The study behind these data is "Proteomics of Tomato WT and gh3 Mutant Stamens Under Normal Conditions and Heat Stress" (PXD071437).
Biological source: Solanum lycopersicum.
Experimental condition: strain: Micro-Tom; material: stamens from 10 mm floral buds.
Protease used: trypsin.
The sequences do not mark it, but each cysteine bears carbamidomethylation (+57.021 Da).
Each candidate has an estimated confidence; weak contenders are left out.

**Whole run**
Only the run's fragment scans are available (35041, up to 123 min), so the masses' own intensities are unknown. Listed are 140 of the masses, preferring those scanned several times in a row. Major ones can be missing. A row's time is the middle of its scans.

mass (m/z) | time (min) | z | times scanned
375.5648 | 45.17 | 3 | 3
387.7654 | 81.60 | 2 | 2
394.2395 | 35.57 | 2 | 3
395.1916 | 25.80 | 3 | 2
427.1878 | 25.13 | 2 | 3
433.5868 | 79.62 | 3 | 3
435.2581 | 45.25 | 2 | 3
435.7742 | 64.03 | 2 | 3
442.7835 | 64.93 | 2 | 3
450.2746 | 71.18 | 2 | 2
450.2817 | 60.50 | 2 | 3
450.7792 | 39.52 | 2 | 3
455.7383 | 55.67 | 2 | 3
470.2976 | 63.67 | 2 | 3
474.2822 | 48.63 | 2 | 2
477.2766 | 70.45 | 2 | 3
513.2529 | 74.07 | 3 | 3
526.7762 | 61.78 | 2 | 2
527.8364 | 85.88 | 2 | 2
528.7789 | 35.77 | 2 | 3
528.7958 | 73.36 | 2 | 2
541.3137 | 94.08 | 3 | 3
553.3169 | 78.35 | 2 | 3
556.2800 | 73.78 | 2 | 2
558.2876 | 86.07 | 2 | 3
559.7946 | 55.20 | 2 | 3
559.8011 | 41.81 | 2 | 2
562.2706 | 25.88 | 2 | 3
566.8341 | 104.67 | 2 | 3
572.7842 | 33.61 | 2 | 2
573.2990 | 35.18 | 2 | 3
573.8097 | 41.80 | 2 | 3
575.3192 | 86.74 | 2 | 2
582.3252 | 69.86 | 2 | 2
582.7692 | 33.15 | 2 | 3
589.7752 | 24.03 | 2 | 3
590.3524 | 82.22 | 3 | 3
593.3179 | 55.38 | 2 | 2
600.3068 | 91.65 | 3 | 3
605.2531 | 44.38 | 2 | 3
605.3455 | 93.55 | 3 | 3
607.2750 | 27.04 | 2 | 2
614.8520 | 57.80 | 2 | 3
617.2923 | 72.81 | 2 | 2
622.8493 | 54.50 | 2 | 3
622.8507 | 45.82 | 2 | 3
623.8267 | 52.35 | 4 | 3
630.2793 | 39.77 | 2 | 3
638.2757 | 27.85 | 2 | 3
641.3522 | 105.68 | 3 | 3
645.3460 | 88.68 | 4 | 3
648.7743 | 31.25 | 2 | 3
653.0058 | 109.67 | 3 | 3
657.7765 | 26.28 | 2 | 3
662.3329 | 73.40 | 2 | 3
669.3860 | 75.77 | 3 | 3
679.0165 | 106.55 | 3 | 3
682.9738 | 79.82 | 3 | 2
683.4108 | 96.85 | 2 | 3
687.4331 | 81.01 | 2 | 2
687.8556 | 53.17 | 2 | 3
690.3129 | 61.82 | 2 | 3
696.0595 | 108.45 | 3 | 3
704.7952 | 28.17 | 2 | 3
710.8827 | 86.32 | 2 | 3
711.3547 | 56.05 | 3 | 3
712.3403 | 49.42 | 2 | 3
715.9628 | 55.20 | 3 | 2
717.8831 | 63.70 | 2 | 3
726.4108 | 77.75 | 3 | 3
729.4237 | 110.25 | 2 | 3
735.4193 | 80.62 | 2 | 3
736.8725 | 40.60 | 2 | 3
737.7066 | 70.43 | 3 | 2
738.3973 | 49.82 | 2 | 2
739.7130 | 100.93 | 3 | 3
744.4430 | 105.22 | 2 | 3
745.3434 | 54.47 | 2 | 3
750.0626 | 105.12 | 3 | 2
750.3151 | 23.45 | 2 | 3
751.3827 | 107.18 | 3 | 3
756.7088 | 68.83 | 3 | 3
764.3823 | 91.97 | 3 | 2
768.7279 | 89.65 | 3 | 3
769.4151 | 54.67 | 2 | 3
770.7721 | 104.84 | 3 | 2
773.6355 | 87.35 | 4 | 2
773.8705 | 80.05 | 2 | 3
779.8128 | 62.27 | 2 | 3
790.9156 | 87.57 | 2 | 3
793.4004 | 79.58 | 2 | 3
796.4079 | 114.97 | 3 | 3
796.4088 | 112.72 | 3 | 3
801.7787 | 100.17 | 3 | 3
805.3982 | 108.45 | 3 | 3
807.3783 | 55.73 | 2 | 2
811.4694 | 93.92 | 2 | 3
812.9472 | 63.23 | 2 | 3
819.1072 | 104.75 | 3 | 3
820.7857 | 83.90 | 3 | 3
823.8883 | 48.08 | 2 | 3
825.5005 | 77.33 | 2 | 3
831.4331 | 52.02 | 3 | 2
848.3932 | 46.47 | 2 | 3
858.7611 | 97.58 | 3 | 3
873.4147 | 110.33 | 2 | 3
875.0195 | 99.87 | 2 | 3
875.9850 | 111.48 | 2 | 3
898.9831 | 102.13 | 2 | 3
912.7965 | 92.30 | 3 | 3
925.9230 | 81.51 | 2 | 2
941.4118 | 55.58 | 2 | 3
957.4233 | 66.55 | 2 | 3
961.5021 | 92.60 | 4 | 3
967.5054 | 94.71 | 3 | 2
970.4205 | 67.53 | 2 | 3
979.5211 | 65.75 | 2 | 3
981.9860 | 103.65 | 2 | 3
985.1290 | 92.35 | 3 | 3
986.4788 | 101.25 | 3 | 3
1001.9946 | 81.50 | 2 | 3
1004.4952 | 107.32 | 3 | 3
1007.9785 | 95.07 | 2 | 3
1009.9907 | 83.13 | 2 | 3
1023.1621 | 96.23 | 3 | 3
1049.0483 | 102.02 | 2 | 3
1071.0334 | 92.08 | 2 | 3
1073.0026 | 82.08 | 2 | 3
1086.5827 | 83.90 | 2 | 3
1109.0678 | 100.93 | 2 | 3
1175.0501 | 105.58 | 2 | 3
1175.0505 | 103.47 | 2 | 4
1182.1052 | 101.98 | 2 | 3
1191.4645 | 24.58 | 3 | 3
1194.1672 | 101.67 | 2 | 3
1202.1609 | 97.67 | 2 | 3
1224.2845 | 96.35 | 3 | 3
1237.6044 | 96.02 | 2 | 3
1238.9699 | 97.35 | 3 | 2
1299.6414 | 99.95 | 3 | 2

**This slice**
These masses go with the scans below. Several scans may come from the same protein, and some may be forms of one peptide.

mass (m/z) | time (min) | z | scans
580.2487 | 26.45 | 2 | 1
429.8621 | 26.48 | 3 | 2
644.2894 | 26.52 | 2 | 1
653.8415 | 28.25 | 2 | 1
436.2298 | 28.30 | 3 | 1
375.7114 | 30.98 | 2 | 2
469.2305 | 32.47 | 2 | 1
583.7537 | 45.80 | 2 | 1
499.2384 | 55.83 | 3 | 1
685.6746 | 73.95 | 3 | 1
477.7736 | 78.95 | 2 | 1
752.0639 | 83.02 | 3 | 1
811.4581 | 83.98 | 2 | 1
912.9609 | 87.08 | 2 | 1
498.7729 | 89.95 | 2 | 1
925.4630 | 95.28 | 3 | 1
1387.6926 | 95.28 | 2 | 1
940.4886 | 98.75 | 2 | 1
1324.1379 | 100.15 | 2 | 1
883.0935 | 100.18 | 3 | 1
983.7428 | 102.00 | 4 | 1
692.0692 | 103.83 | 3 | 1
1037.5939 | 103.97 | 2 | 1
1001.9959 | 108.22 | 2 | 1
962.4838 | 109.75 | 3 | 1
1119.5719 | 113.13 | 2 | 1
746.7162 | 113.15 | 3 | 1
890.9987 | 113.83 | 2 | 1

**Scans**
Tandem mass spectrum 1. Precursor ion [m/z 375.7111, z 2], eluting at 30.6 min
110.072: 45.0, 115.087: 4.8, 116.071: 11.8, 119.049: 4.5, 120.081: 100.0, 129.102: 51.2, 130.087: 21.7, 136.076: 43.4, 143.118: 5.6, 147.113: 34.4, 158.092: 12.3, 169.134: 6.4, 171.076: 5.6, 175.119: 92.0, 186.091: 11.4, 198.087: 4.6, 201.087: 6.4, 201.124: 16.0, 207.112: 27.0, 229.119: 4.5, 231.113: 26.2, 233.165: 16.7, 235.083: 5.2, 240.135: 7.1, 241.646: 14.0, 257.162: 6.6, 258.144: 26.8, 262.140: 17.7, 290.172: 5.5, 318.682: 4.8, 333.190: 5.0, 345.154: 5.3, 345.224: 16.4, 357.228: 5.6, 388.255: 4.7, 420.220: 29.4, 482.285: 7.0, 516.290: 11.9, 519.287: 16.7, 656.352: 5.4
Best hit: no reliable match

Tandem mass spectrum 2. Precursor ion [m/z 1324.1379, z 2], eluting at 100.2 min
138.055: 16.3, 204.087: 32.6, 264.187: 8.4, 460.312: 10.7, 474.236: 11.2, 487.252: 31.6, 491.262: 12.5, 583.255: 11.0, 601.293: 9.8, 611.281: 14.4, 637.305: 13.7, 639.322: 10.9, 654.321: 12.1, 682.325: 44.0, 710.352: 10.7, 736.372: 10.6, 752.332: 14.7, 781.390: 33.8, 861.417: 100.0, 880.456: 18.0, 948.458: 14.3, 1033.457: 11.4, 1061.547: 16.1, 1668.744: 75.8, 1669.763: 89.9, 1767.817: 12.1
Best hit: VAAGGYYVVVPDFLYGDPYNPENK
Estimated probability: 90%
Also possible: none found
Source protein: Dienelactone hydrolase domain-containing protein (LOC101244119, A0A3Q7I6S0)
Ions assigned:
861.417	y7
1668.744	y14
682.325	b7
781.390	b8
487.252	y4
880.456	b9
654.321	a7
1767.817	y15
1033.457	y9
601.293	y5

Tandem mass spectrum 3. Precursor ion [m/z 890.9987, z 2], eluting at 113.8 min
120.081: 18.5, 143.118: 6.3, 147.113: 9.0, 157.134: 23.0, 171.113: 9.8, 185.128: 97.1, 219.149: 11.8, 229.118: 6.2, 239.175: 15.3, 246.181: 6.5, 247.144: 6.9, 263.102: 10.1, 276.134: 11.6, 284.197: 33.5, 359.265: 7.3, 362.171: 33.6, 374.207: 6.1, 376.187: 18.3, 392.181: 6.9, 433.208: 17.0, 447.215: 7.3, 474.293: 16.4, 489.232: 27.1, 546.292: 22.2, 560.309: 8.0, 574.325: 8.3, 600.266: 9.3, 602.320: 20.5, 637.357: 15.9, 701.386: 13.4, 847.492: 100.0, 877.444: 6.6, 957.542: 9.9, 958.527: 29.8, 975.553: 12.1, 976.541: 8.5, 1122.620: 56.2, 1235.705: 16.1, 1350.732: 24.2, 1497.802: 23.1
Best hit: IAVFDIFQPLYDLVK
Estimated probability: 99%
Also possible: none found
Source protein: GDSL esterase/lipase APG (A0A3Q7FVV5)
Ions assigned:
847.492	y7
185.128	b2
1122.620	y9
362.171	internal-VFD
284.197	b3
958.527	y8-NH3
489.232	internal-PLYD
1350.732	y11
1497.802	y12
157.134	a2
546.292	b5
602.320	internal-PLYDL
120.081	immonium F
376.187	internal-FDI
433.208	internal-AVFD
474.293	y4
1235.705	y10
637.357	y5
701.386	internal-PLYDLV
975.553	y8
219.149	internal-VF-CO
276.134	internal-FQ
263.102	internal-FD
957.542	y8-H2O
171.113	internal-AV
147.113	y1
359.265	y3
392.181	internal-LYD
247.144	internal-VF
246.181	y2
143.118	internal-AV-CO
229.118	internal-DI
374.207	internal-PLY

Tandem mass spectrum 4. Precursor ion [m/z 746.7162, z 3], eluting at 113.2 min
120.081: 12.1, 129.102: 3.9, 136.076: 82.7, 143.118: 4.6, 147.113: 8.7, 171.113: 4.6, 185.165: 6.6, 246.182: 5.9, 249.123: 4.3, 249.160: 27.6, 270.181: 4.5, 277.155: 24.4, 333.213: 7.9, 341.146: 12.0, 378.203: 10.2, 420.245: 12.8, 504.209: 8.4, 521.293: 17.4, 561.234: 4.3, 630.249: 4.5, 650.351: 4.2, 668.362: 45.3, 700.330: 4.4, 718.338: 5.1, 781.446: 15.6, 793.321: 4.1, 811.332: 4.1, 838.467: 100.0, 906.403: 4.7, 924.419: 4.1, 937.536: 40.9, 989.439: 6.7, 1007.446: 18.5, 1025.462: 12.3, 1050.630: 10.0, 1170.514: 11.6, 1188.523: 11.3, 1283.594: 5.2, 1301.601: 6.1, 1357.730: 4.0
Best hit: LYTPDQYGSYLVGIFTSSVK
Estimated probability: 99%
Also possible: none found
Source protein: GDSL esterase/lipase APG (A0A3Q7FVV5)
Ions assigned:
838.467	y8
136.076	immonium Y
668.362	y6
937.536	y9
249.160	a2
277.155	b2
1007.446	b9-H2O
521.293	y5
781.446	y7
420.245	y4
1025.462	b9
120.081	immonium F
341.146	internal-PDQ
1170.514	b10-H2O
1188.523	b10
378.203	b3
1050.630	y10
147.113	y1
504.209	internal-PDQY
333.213	y3
1301.601	b11
246.182	y2
1283.594	b11-H2O
718.338	b6
143.118	internal-GI-CO
171.113	internal-GI
270.181	internal-LVG
700.330	b6-H2O
249.123	internal-FT
561.234	internal-PDQYG
650.351	y6-H2O
1357.730	y13
129.102	y1-H2O

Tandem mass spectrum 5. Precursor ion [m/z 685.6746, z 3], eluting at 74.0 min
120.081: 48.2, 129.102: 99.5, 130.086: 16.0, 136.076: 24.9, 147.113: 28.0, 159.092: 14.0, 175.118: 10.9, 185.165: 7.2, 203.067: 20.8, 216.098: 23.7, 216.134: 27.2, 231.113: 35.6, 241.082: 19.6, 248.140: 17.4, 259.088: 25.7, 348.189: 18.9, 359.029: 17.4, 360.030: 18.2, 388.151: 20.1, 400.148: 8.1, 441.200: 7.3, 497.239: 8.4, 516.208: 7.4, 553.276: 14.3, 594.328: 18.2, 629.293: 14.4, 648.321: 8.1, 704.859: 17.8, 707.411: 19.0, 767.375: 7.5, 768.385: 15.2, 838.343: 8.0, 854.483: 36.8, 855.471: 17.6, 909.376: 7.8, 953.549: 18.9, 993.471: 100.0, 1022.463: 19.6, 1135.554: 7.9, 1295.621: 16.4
Best hit: QFEEILSSKPEVDCFVK
Estimated probability: 90%
Also possible: none found
Source protein: Dienelactone hydrolase domain-containing protein (LOC101244119, A0A3Q7I6S0)
Ions assigned:
993.471	y8
129.102	y1-H2O
120.081	immonium F
147.113	y1
388.151	b3-NH3
704.859	y12 2+
248.140	a2
1295.621	y11
130.086	y1-NH3
629.293	b5-H2O
553.276	y4
497.239	y8 2+
648.321	y11 2+
767.375	y6
516.208	b4-H2O
441.200	internal-PEVD

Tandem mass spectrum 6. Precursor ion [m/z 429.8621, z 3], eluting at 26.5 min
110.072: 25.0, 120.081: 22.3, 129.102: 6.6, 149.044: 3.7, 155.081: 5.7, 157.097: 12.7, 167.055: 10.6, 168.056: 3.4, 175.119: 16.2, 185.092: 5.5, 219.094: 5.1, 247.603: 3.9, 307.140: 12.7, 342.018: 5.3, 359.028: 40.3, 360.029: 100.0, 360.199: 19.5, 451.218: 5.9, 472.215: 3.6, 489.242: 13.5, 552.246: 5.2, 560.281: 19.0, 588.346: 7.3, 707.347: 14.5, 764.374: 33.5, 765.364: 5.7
Best hit: SPSDHGFAEANR
Estimated probability: 99%
Also possible: none found
Source protein: GDSL esterase/lipase APG (A0A3Q7FVV5)
Ions assigned:
764.374	y7
110.072	immonium H
120.081	immonium F
360.199	y3
560.281	y5
175.119	y1
707.347	y6
489.242	y4
157.097	a2
451.218	y8 2+
185.092	b2
552.246	y10 2+
472.215	y4-NH3

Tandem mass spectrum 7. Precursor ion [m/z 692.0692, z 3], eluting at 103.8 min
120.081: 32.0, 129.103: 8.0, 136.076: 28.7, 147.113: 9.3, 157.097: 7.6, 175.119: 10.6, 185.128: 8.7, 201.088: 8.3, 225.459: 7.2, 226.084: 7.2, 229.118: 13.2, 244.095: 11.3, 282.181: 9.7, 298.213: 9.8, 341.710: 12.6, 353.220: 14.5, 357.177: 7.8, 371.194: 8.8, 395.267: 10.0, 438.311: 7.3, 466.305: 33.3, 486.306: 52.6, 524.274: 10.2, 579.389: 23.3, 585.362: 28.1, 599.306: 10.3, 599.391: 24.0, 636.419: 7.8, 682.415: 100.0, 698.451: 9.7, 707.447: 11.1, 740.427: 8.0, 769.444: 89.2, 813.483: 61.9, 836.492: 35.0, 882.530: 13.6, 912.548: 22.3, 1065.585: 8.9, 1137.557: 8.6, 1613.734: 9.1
Best hit: APIAILGAEIDQLSPPELVK
Estimated probability: 90%
Also possible: none found
Source protein: Dienelactone hydrolase domain-containing protein (LOC101244119, A0A3Q7I6S0)
Ions assigned:
682.415	y6
769.444	y7
836.492	b9
466.305	b5
585.362	y5
579.389	b6
353.220	b4
882.530	y8
229.118	internal-ID
341.710	y6 2+
244.095	internal-DQ
707.447	b8
395.267	internal-PIAI
298.213	internal-IAI
282.181	b3
147.113	y1
371.194	internal-LGAE
185.128	internal-IA
201.088	internal-AE
129.103	y1-H2O
636.419	b7
357.177	internal-IDQ
438.311	a5

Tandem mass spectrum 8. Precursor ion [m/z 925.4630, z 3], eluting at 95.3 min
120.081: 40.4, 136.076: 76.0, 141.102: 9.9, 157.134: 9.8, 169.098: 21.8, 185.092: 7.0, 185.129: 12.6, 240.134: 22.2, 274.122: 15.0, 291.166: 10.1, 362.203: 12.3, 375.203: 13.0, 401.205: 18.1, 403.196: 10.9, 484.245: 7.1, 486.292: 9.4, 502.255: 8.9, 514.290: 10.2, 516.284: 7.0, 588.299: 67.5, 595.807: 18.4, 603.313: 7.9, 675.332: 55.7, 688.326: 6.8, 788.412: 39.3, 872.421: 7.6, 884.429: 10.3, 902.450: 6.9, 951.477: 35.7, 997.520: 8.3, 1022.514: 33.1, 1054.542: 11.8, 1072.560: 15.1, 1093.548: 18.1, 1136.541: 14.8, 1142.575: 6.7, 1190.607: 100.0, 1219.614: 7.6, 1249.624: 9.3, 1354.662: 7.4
Best hit: LATDITADTLGFTTYPAAYLSPEASGK
Estimated probability: 99%
Also possible: none found
Source protein: GDSL esterase/lipase APG (A0A3Q7FVV5)
Ions assigned:
1190.607	y12
136.076	immonium Y
588.299	y6
675.332	y7
120.081	immonium F
788.412	y8
951.477	y9
1022.514	y10
240.134	internal-PAA
169.098	internal-PA
595.807	y12 2+
401.205	b4
1093.548	y11
1072.560	b11
185.129	b2
362.203	y4
1054.542	b11-H2O
403.196	internal-YPAA
884.429	b9-H2O
514.290	b5
291.166	y3
141.102	internal-PA-CO
157.134	a2
486.292	a5
997.520	b10-H2O
603.313	internal-PAAYLS
1219.614	b12
516.284	internal-PAAYL
185.092	internal-SP
902.450	b9

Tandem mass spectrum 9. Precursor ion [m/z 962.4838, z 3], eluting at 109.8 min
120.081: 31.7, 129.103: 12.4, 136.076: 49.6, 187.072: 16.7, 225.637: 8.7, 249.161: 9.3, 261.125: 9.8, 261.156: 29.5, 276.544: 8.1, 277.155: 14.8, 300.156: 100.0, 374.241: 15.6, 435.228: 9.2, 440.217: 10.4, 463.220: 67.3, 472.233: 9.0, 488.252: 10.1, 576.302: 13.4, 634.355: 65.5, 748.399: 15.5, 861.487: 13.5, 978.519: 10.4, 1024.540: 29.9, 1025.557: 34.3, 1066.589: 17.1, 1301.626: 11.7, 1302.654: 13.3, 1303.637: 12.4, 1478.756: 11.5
Best hit: DALYIISAGSSDFLQNYYINPYLNK with an M+3 precursor
Estimated probability: 80%
Also possible: DALYIISAGSSDFLQN(+0.98)YYINPYLNK with an M+2 precursor (prob. 10%)
The 1 Da shift has two readings: isotope or deamidation.
Source protein: GDSL esterase/lipase APG (A0A3Q7FVV5)
Ions assigned, assuming the first:
300.156	b3
463.220	b4
634.355	y5
136.076	immonium Y
120.081	immonium F
1024.540	y8
261.156	y2
187.072	b2
374.241	y3
748.399	y6
277.155	internal-LY
861.487	y7
576.302	b5
129.103	y1-H2O
440.217	internal-YYI
488.252	internal-YINP
261.125	internal-PY
249.161	internal-LY-CO

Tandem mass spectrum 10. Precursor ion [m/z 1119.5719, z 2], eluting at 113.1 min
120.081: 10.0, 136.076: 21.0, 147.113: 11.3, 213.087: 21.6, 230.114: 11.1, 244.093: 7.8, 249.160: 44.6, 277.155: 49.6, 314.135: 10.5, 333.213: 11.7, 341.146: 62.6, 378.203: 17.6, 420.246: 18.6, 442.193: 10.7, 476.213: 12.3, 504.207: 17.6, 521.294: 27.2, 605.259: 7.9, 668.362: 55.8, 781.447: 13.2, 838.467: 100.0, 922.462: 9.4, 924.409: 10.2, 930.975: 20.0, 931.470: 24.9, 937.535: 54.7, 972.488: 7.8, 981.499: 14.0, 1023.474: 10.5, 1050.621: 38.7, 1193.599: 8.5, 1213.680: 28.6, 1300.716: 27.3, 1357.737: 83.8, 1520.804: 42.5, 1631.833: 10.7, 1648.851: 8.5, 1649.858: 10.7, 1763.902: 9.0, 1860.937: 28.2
The same neutral mass as scan 4, in a different charge state and at about the same time. Recurring here: scan 4's y4, y5, y6, y7, y8, y9, y10 and y13.
Best hit: LYTPDQYGSYLVGIFTSSVK
Estimated probability: 99%
Also possible: none found
Source protein: GDSL esterase/lipase APG (A0A3Q7FVV5)
Ions assigned:
838.467	y8
1357.737	y13
341.146	internal-PDQ
668.362	y6
937.535	y9
277.155	b2
249.160	a2
1520.804	y14
1050.621	y10
1213.680	y11
1860.937	y17
1300.716	y12
521.294	y5
931.470	y17 2+ iso1
213.087	internal-PD
136.076	immonium Y
930.975	y17 2+
420.246	y4
378.203	b3
504.207	internal-PDQY
981.499	y18 2+
781.447	y7
333.213	y3
147.113	y1
1631.833	y15-NH3
1649.858	y15 iso1
442.193	internal-TPDQ
314.135	internal-TPD
120.081	immonium F
922.462	y17-NH3 2+
1648.851	y15
244.093	internal-DQ
972.488	y18-H2O 2+

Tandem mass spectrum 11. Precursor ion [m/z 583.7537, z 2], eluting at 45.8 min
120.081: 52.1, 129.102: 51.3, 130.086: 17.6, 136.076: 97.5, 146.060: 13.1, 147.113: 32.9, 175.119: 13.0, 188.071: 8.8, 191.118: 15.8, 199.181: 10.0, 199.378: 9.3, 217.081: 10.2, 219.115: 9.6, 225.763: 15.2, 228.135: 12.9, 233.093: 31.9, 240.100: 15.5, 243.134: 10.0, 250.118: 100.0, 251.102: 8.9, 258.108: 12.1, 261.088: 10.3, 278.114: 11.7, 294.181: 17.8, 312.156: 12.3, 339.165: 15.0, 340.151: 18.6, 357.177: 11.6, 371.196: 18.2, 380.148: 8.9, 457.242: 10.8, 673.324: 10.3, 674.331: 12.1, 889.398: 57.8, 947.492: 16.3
Best hit: NYSESEYFK
Estimated probability: 99%
Also possible: none found
Source protein: Chromatin-remodeling complex ATPase (LOC101267413, A0A3Q7GWV3)
Ions assigned:
250.118	a2
136.076	immonium Y
889.398	y7
120.081	immonium F
129.102	y1-H2O
147.113	y1
233.093	internal-YS-H2O
294.181	y2
130.086	y1-NH3
278.114	b2
457.242	y3
673.324	y5
261.088	b2-NH3
217.081	internal-SE
251.102	internal-YS
380.148	internal-YSE

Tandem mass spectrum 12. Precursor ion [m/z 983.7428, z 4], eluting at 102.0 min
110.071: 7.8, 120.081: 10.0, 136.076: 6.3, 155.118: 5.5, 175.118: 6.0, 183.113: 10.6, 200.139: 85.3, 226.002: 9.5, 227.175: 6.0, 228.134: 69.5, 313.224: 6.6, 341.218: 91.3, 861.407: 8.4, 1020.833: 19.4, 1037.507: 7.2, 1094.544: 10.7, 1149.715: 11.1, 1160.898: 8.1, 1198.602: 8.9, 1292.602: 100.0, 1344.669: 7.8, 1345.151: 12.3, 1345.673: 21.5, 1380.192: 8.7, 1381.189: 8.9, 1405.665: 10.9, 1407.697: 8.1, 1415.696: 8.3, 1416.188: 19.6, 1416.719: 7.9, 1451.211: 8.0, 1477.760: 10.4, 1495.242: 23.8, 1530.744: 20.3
Best hit: NLLIGTNFASAAAGFDDKTAILNHAIPFSTQMQYYK
Estimated probability: 60%
Also possible: none found
Source protein: GDSL esterase/lipase APG (A0A3Q7FVV5), if the peptide is right
Ions assigned:
1292.602	y10
341.218	b3
200.139	a2
228.134	b2
1416.188	y25 2+ iso1
1405.665	y11
1477.760	b29-NH3 2+
120.081	immonium F
1380.192	y24 2+
1415.696	y25 2+
1451.211	y26 2+
1344.669	y23 2+
110.071	immonium H
313.224	a3
136.076	immonium Y
227.175	internal-LL

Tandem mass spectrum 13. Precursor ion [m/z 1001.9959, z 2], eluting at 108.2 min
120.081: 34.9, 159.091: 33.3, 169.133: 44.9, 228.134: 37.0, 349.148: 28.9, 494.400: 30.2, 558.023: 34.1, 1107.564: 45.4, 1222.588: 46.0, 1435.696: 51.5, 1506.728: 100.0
Best hit: WNPVANVDGSDIWNFLR
Estimated probability: 90%
Also possible: none found
Source protein: adenylyl-sulfate reductase (glutathione) (LOC101252466, A0A3Q7FHW2)
Ions assigned:
1506.728	y13
1435.696	y12
1222.588	y10
1107.564	y9
120.081	immonium F
159.091	immonium W

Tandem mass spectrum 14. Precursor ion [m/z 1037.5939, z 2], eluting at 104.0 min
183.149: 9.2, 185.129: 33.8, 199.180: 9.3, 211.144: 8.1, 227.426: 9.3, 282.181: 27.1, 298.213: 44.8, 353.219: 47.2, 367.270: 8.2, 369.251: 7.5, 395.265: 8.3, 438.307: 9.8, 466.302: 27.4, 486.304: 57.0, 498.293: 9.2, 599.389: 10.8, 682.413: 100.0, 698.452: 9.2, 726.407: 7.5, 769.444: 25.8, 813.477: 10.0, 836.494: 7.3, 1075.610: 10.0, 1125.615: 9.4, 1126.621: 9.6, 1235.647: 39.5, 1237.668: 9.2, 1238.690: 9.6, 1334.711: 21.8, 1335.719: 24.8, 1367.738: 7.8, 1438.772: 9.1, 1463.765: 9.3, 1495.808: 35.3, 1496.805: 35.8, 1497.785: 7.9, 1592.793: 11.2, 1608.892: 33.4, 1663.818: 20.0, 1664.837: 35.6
The same neutral mass as scan 7, in a different charge state and at about the same time. Recurring here: that scan's b3, b4, b5, b9, y6 and y7.
Best hit: APIAILGAEIDQLSPPELVK
Estimated probability: 98%
Also possible: none found
Source protein: Dienelactone hydrolase domain-containing protein (LOC101244119, A0A3Q7I6S0)
Ions assigned:
682.413	y6
353.219	b4
298.213	internal-IAI
1496.805	y14 iso1
1495.808	y14
185.129	internal-IA
1608.892	y15
466.302	b5
282.181	b3
769.444	y7
438.307	a5
1238.690	y11
1126.621	y10 iso1
1125.615	y10
183.149	internal-PI-CO
1438.772	y13
395.265	internal-PIAI
211.144	internal-PI
1367.738	y12
836.494	b9

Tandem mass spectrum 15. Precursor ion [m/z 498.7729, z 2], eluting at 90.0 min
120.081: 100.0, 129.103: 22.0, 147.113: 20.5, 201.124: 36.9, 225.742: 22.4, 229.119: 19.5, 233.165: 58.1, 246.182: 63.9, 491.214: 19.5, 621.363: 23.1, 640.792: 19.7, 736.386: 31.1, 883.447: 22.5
Best hit: IFDLFDVK
Estimated probability: 98%
Also possible: none found
Source protein: Calcineurin B-like protein (SlCBL1, G5EM33)
Ions assigned:
120.081	immonium F
246.182	y2
233.165	a2
201.124	internal-DL-CO
736.386	y6
621.363	y5
883.447	y7
129.103	y1-H2O
147.113	y1
491.214	internal-DLFD
229.119	internal-DL

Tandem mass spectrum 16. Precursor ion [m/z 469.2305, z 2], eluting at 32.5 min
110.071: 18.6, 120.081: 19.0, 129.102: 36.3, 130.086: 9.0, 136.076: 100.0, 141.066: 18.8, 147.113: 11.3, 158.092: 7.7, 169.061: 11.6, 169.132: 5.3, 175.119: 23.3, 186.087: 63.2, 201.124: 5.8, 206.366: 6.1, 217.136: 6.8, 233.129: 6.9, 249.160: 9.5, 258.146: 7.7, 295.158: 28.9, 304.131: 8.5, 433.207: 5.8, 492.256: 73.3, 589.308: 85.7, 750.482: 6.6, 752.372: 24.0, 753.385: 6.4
Best hit: ANYPPYGR
Estimated probability: 99%
Also possible: none found
Source protein: GDSL esterase/lipase APG (A0A3Q7FVV5)
Ions assigned:
136.076	immonium Y
589.308	y5
492.256	y4
186.087	b2
295.158	y5 2+
752.372	y6
175.119	y1
169.061	b2-NH3
158.092	a2

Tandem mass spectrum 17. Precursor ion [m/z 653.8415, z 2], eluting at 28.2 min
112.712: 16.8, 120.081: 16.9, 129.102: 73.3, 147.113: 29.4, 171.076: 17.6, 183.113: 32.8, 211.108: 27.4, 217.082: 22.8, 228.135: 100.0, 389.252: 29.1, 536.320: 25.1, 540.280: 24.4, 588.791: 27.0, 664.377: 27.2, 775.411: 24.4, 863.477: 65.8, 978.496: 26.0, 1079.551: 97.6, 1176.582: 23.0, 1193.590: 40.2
Best hit: INTDAQQFNKK
Estimated probability: 99%
Also possible: none found
Source protein: GDSL esterase/lipase APG (A0A3Q7FVV5)
Ions assigned:
228.135	b2
1079.551	y9
129.102	y1-H2O
863.477	y7
1193.590	y10
147.113	y1
389.252	y3
211.108	b2-NH3
664.377	y5
588.791	y10-NH3 2+
978.496	y8
536.320	y4
775.411	y6-NH3
540.280	y9 2+
1176.582	y10-NH3
217.082	internal-TD
120.081	immonium F

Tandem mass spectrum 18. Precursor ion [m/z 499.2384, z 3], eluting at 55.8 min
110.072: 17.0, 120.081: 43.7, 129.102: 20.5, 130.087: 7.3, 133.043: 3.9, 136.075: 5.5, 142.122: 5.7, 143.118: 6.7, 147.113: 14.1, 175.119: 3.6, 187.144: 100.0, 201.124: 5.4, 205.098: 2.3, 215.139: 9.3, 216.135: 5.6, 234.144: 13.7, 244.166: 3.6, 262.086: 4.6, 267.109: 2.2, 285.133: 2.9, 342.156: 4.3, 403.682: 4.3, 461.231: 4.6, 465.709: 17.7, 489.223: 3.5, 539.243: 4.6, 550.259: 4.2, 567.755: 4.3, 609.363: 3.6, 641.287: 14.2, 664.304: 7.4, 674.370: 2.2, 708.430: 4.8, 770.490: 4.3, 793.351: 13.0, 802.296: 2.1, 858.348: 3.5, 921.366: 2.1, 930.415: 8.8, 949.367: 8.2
Best hit: TLFGFHENGCVSK
Estimated probability: 99%
Also possible: none found
Source protein: GDSL esterase/lipase APG (A0A3Q7FVV5)
Ions assigned:
187.144	a2
120.081	immonium F
129.102	y1-H2O
465.709	y8 2+
110.072	immonium H
641.287	y11 2+
147.113	y1
234.144	y2
793.351	y7
215.139	b2
930.415	y8
664.304	y6
130.087	y1-NH3
216.135	y2-H2O
539.243	y9 2+
342.156	internal-GFH
567.755	y10 2+
133.043	immonium C(cam)
489.223	internal-FGFH
285.133	internal-FH
205.098	internal-FG
267.109	internal-HE

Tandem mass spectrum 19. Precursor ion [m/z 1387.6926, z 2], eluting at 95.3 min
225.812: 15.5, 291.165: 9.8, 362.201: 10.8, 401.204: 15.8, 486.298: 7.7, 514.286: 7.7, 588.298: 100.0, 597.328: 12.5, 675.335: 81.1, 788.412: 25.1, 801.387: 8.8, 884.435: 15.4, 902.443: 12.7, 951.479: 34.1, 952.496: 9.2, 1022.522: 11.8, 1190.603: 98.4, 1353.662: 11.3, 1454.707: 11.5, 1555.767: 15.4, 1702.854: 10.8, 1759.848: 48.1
Same neutral mass as scan 8, at another charge and at about the same time. The peaks in common include that scan's y3, y4, y6, y7, y8, y9, y10 and y12.
Best hit: LATDITADTLGFTTYPAAYLSPEASGK
Estimated probability: 99%
Also possible: none found
Source protein: GDSL esterase/lipase APG (A0A3Q7FVV5)
Ions assigned:
588.298	y6
1190.603	y12
675.335	y7
1759.848	y17
951.479	y9
788.412	y8
401.204	b4
884.435	b9-H2O
1555.767	y15
902.443	b9
597.328	b6-H2O
1022.522	y10
1454.707	y14
1353.662	y13
362.201	y4
1702.854	y16
291.165	y3
801.387	b8
514.286	b5

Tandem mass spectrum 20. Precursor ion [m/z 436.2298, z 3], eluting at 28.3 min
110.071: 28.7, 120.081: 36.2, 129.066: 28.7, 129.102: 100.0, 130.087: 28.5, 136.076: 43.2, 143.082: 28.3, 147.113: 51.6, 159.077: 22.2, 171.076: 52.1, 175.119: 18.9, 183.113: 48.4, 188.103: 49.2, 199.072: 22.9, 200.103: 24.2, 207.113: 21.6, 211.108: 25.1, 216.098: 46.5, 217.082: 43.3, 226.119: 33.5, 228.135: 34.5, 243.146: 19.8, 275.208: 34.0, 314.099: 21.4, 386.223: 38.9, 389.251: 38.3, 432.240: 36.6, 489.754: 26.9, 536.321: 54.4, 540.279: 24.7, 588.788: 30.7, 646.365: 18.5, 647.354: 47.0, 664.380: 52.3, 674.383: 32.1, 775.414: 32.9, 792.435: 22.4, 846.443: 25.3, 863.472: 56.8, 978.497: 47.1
Same neutral mass as scan 17, at another charge and at about the same time. Shared peaks include scan 17's b2, y1, y3, y4, y5, y7, y8 and y9 2+.
Best hit: INTDAQQFNKK
Estimated probability: 99%
Also possible: none found
Source protein: GDSL esterase/lipase APG (A0A3Q7FVV5)
Ions assigned:
129.102	y1-H2O
863.472	y7
536.321	y4
664.380	y5
147.113	y1
188.103	internal-NT-CO
978.497	y8
647.354	y5-NH3
216.098	internal-NT
217.082	internal-TD
389.251	y3
432.240	y7 2+
120.081	immonium F
228.135	b2
275.208	y2
775.414	y6-NH3
588.788	y10-NH3 2+
130.087	y1-NH3
489.754	y8 2+
846.443	y7-NH3
211.108	b2-NH3
540.279	y9 2+
200.103	internal-AQ
199.072	internal-TD-H2O
792.435	y6
243.146	internal-NK

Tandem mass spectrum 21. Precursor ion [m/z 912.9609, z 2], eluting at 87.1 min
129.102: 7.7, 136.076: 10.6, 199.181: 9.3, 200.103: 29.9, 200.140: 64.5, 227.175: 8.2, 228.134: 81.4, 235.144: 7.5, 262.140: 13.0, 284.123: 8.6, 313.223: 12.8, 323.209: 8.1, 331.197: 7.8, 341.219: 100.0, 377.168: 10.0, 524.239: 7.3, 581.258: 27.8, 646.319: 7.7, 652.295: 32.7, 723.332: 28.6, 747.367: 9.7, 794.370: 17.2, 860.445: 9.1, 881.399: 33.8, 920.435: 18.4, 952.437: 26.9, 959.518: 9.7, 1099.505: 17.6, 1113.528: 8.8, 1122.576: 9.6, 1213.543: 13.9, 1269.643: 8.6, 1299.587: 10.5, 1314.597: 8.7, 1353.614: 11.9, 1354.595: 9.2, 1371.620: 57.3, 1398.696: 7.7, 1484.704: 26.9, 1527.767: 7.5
Best hit: NLLIGTNFASAAAGFDDK
Estimated probability: 99%
Also possible: none found
Source protein: GDSL esterase/lipase APG (A0A3Q7FVV5)
Ions assigned:
341.219	b3
228.134	b2
200.140	a2
1371.620	y14
881.399	y9
652.295	y6
200.103	internal-AAG
723.332	y7
581.258	y5
952.437	y10
1484.704	y15
1099.505	y11
794.370	y8
1213.543	y12
262.140	y2
313.223	a3
1353.614	y14-H2O
377.168	y3
199.181	internal-LL-CO
1354.595	y14-NH3
1314.597	y13
227.175	internal-LL
323.209	b3-H2O
129.102	y1-H2O
524.239	y4

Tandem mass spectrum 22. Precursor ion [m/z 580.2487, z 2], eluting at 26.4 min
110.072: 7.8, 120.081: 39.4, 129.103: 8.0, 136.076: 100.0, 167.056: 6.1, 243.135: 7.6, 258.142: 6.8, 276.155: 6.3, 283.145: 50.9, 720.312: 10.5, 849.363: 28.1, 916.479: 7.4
Best hit: YFENSQDEK
Estimated probability: 90%
Also possible: none found
Source protein: 30S ribosomal protein S21, chloroplastic (LOC101248838, A0A3Q7F0J1)
Ions assigned:
136.076	immonium Y
283.145	a2
120.081	immonium F
849.363	y7
720.312	y6
129.103	y1-H2O
258.142	y2-H2O
276.155	y2

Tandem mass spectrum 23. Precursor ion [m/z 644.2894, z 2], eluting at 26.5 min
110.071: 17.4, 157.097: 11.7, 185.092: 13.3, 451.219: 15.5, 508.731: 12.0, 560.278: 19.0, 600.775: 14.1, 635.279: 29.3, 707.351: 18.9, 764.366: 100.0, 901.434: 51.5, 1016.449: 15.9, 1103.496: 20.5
The same neutral mass as scan 6, in a different charge state and at about the same time. Shared peaks include that scan's b2, y5, y6, y7 and y8 2+.
Best hit: SPSDHGFAEANR
Estimated probability: 99%
Also possible: none found
Source protein: GDSL esterase/lipase APG (A0A3Q7FVV5)
Ions assigned:
764.366	y7
901.434	y8
635.279	precursor-H2O 2+
1103.496	y10
560.278	y5
707.351	y6
110.071	immonium H
1016.449	y9
451.219	y8 2+
600.775	y11 2+
185.092	b2
508.731	y9 2+
157.097	a2

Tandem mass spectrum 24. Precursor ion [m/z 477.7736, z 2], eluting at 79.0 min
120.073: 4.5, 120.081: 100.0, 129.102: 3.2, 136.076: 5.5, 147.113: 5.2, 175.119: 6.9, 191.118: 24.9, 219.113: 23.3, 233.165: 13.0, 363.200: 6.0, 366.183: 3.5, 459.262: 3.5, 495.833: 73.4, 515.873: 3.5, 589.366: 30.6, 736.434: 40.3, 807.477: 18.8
Best hit: FAFLLSTR
Estimated probability: 99%
Also possible: none found
Source protein: Chromatin-remodeling complex ATPase (LOC101267413, A0A3Q7GWV3)
Ions assigned:
120.081	immonium F
736.434	y6
589.366	y5
191.118	a2
219.113	b2
807.477	y7
175.119	y1
363.200	y3
459.262	y4-NH3
366.183	b3

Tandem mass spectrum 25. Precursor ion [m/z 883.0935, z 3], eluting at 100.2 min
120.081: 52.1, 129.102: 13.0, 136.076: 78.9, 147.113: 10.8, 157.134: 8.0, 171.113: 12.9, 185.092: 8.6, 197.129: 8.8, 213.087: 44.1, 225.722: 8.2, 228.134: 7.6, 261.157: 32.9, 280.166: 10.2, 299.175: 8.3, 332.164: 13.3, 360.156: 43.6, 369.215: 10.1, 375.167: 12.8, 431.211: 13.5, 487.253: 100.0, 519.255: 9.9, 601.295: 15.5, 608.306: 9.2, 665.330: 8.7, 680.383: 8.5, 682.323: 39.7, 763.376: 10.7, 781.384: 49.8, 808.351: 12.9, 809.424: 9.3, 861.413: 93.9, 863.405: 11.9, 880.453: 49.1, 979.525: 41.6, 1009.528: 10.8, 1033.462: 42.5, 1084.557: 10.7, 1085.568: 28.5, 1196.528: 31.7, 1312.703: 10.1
Same neutral mass as scan 2, in a different charge state and at about the same time. Shared peaks include that scan's b7, b8, b9, y4, y5, y7 and y9.
Best hit: VAAGGYYVVVPDFLYGDPYNPENK
Estimated probability: 99%
Also possible: none found
Source protein: Dienelactone hydrolase domain-containing protein (LOC101244119, A0A3Q7I6S0)
Ions assigned:
487.253	y4
861.413	y7
136.076	immonium Y
120.081	immonium F
781.384	b8
880.453	b9
213.087	internal-PD
360.156	internal-PDF
1033.462	y9
979.525	b10
682.323	b7
261.157	y2
1196.528	y10
601.295	y5
431.211	y7 2+
129.102	y1-H2O
171.113	b2
375.167	internal-PYN
147.113	y1
763.376	b8-H2O
519.255	b6
197.129	internal-VP
185.092	internal-PD-CO
299.175	b4

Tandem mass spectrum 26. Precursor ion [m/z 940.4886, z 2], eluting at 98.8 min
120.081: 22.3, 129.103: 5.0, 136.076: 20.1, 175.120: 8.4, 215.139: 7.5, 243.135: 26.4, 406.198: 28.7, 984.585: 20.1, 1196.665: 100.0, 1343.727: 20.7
Best hit: IEYMFPDAVEVQALVR
Estimated probability: 90%
Also possible: none found
Source protein: adenylyl-sulfate reductase (glutathione) (LOC101252466, A0A3Q7FHW2)
Ions assigned:
1196.665	y11
406.198	b3
243.135	b2
120.081	immonium F
1343.727	y12
984.585	y9
136.076	immonium Y
175.120	y1
215.139	a2

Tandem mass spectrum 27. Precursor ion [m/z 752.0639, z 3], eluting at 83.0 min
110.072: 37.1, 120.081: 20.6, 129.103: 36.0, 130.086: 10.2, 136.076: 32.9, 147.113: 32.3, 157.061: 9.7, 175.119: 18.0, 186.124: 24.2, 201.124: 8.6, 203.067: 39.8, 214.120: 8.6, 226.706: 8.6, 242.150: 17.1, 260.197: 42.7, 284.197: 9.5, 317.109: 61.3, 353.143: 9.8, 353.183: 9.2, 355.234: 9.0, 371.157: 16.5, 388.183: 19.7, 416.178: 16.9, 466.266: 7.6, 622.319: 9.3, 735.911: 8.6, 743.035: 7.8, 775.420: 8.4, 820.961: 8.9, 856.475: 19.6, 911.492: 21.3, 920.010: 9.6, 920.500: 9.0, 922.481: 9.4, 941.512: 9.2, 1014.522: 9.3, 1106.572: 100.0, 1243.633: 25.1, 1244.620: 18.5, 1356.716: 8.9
Best hit: SDNVQAAVLLHPSFVSVDDIK
Estimated probability: 99%
Also possible: none found
Source protein: Dienelactone hydrolase domain-containing protein (LOC101244119, A0A3Q7I6S0)
Ions assigned:
1106.572	y10
317.109	b3
260.197	y2
203.067	b2
110.072	immonium H
129.103	y1-H2O
147.113	y1
1243.633	y11
186.124	internal-NV-CO
911.492	y17-NH3 2+
120.081	immonium F
388.183	a4
242.150	internal-AAV
416.178	b4
130.086	y1-NH3
920.010	y17 2+
284.197	internal-AVL
922.481	y8
622.319	y11 2+
355.234	internal-AAVL
1356.716	y12
214.120	internal-NV
775.420	y7

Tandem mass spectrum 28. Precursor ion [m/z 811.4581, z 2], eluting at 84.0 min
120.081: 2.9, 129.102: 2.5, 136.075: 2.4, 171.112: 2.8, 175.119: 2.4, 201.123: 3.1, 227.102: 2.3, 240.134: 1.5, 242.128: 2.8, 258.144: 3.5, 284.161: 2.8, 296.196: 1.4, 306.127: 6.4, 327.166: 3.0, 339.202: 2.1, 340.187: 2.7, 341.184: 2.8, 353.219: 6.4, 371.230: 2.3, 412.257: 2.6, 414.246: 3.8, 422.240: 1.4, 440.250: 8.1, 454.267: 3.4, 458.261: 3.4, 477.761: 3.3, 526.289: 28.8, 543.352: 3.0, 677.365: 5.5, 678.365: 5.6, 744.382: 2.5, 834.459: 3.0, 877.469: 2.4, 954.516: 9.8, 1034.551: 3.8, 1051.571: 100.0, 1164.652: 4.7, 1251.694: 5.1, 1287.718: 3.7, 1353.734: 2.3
Best hit: IGVTSLPPLGCLPAAR
Estimated probability: 99%
Also possible: none found
Source protein: GDSL esterase/lipase APG (A0A3Q7FVV5)
Ions assigned:
1051.571	y10
526.289	y10 2+
954.516	y9
440.250	b5-H2O
353.219	b4-H2O
1251.694	y12
1164.652	y11
1034.551	y10-NH3
414.246	y4
1287.718	b13-H2O
258.144	internal-GVT
458.261	b5
477.761	y9 2+
201.123	internal-VT
171.112	b2
744.382	y7
175.119	y1
371.230	b4
240.134	internal-PAA

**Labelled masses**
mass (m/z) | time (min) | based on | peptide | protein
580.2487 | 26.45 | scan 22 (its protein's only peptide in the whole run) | YFENSQDEK | 30S ribosomal protein S21, chloroplastic (A0A3Q7F0J1) (rests on one peptide)
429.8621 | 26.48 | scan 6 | SPSDHGFAEANR | GDSL esterase/lipase APG (A0A3Q7FVV5)
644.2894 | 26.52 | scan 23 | SPSDHGFAEANR | GDSL esterase/lipase APG (A0A3Q7FVV5)
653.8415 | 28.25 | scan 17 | INTDAQQFNKK | GDSL esterase/lipase APG (A0A3Q7FVV5)
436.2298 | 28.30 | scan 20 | INTDAQQFNKK | GDSL esterase/lipase APG (A0A3Q7FVV5)
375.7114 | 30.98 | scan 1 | unknown | -
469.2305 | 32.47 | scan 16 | ANYPPYGR | GDSL esterase/lipase APG (A0A3Q7FVV5)
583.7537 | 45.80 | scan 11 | NYSESEYFK | Chromatin-remodeling complex ATPase (A0A3Q7GWV3)
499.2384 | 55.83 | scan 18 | TLFGFHENGCVSK | GDSL esterase/lipase APG (A0A3Q7FVV5)
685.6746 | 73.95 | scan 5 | QFEEILSSKPEVDCFVK | Dienelactone hydrolase domain-containing protein (A0A3Q7I6S0)
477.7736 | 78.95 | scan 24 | FAFLLSTR | Chromatin-remodeling complex ATPase (A0A3Q7GWV3)
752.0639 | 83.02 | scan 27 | SDNVQAAVLLHPSFVSVDDIK | Dienelactone hydrolase domain-containing protein (A0A3Q7I6S0)
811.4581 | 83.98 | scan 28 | IGVTSLPPLGCLPAAR | GDSL esterase/lipase APG (A0A3Q7FVV5)
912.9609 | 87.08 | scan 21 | NLLIGTNFASAAAGFDDK | GDSL esterase/lipase APG (A0A3Q7FVV5)
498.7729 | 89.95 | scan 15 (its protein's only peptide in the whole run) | IFDLFDVK | SlCBL1 (rests on one peptide)
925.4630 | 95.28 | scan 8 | LATDITADTLGFTTYPAAYLSPEASGK | GDSL esterase/lipase APG (A0A3Q7FVV5)
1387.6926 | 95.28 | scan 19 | LATDITADTLGFTTYPAAYLSPEASGK | GDSL esterase/lipase APG (A0A3Q7FVV5)
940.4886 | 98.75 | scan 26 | IEYMFPDAVEVQALVR | adenylyl-sulfate reductase (glutathione) (A0A3Q7FHW2)
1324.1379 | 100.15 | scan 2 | VAAGGYYVVVPDFLYGDPYNPENK | Dienelactone hydrolase domain-containing protein (A0A3Q7I6S0)
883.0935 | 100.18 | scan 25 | VAAGGYYVVVPDFLYGDPYNPENK | Dienelactone hydrolase domain-containing protein (A0A3Q7I6S0)
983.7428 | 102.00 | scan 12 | NLLIGTNFASAAAGFDDKTAILNHAIPFSTQMQYYK (uncertain) | GDSL esterase/lipase APG (A0A3Q7FVV5), if the peptide is right
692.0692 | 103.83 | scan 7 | APIAILGAEIDQLSPPELVK | Dienelactone hydrolase domain-containing protein (A0A3Q7I6S0)
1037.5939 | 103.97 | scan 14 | APIAILGAEIDQLSPPELVK | Dienelactone hydrolase domain-containing protein (A0A3Q7I6S0)
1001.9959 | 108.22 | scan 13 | WNPVANVDGSDIWNFLR | adenylyl-sulfate reductase (glutathione) (A0A3Q7FHW2)
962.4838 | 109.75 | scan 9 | DALYIISAGSSDFLQNYYINPYLNK with an M+3 precursor (uncertain) | GDSL esterase/lipase APG (A0A3Q7FVV5)
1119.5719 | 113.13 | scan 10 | LYTPDQYGSYLVGIFTSSVK | GDSL esterase/lipase APG (A0A3Q7FVV5)
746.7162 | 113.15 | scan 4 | LYTPDQYGSYLVGIFTSSVK | GDSL esterase/lipase APG (A0A3Q7FVV5)
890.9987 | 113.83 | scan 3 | IAVFDIFQPLYDLVK | GDSL esterase/lipase APG (A0A3Q7FVV5)

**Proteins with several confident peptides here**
- Scans 2, 5, 7, 14, 25 and 27: 4 peptides of Dienelactone hydrolase domain-containing protein (LOC101244119, A0A3Q7I6S0). These scans cover residues 63-86, 139-159 and 164-200 of its 240 residues.
- Scans 3, 4, 6, 8, 9, 10, 16, 17, 18, 19, 20, 21, 23 and 28: 10 peptides of GDSL esterase/lipase APG (A0A3Q7FVV5). These scans cover residues 59-66, 82-126, 165-209, 219-258 and 275-301 of its 734 residues. Scan 12 may belong here too.
- Scans 11 and 24: 2 peptides of Chromatin-remodeling complex ATPase (LOC101267413, A0A3Q7GWV3). These scans cover residues 557-564 and 745-753 of its 1061 residues.
- Scans 13 and 26: 2 peptides of adenylyl-sulfate reductase (glutathione) (LOC101252466, A0A3Q7FHW2). These scans cover residues 159-174 and 246-262 of its 456 residues.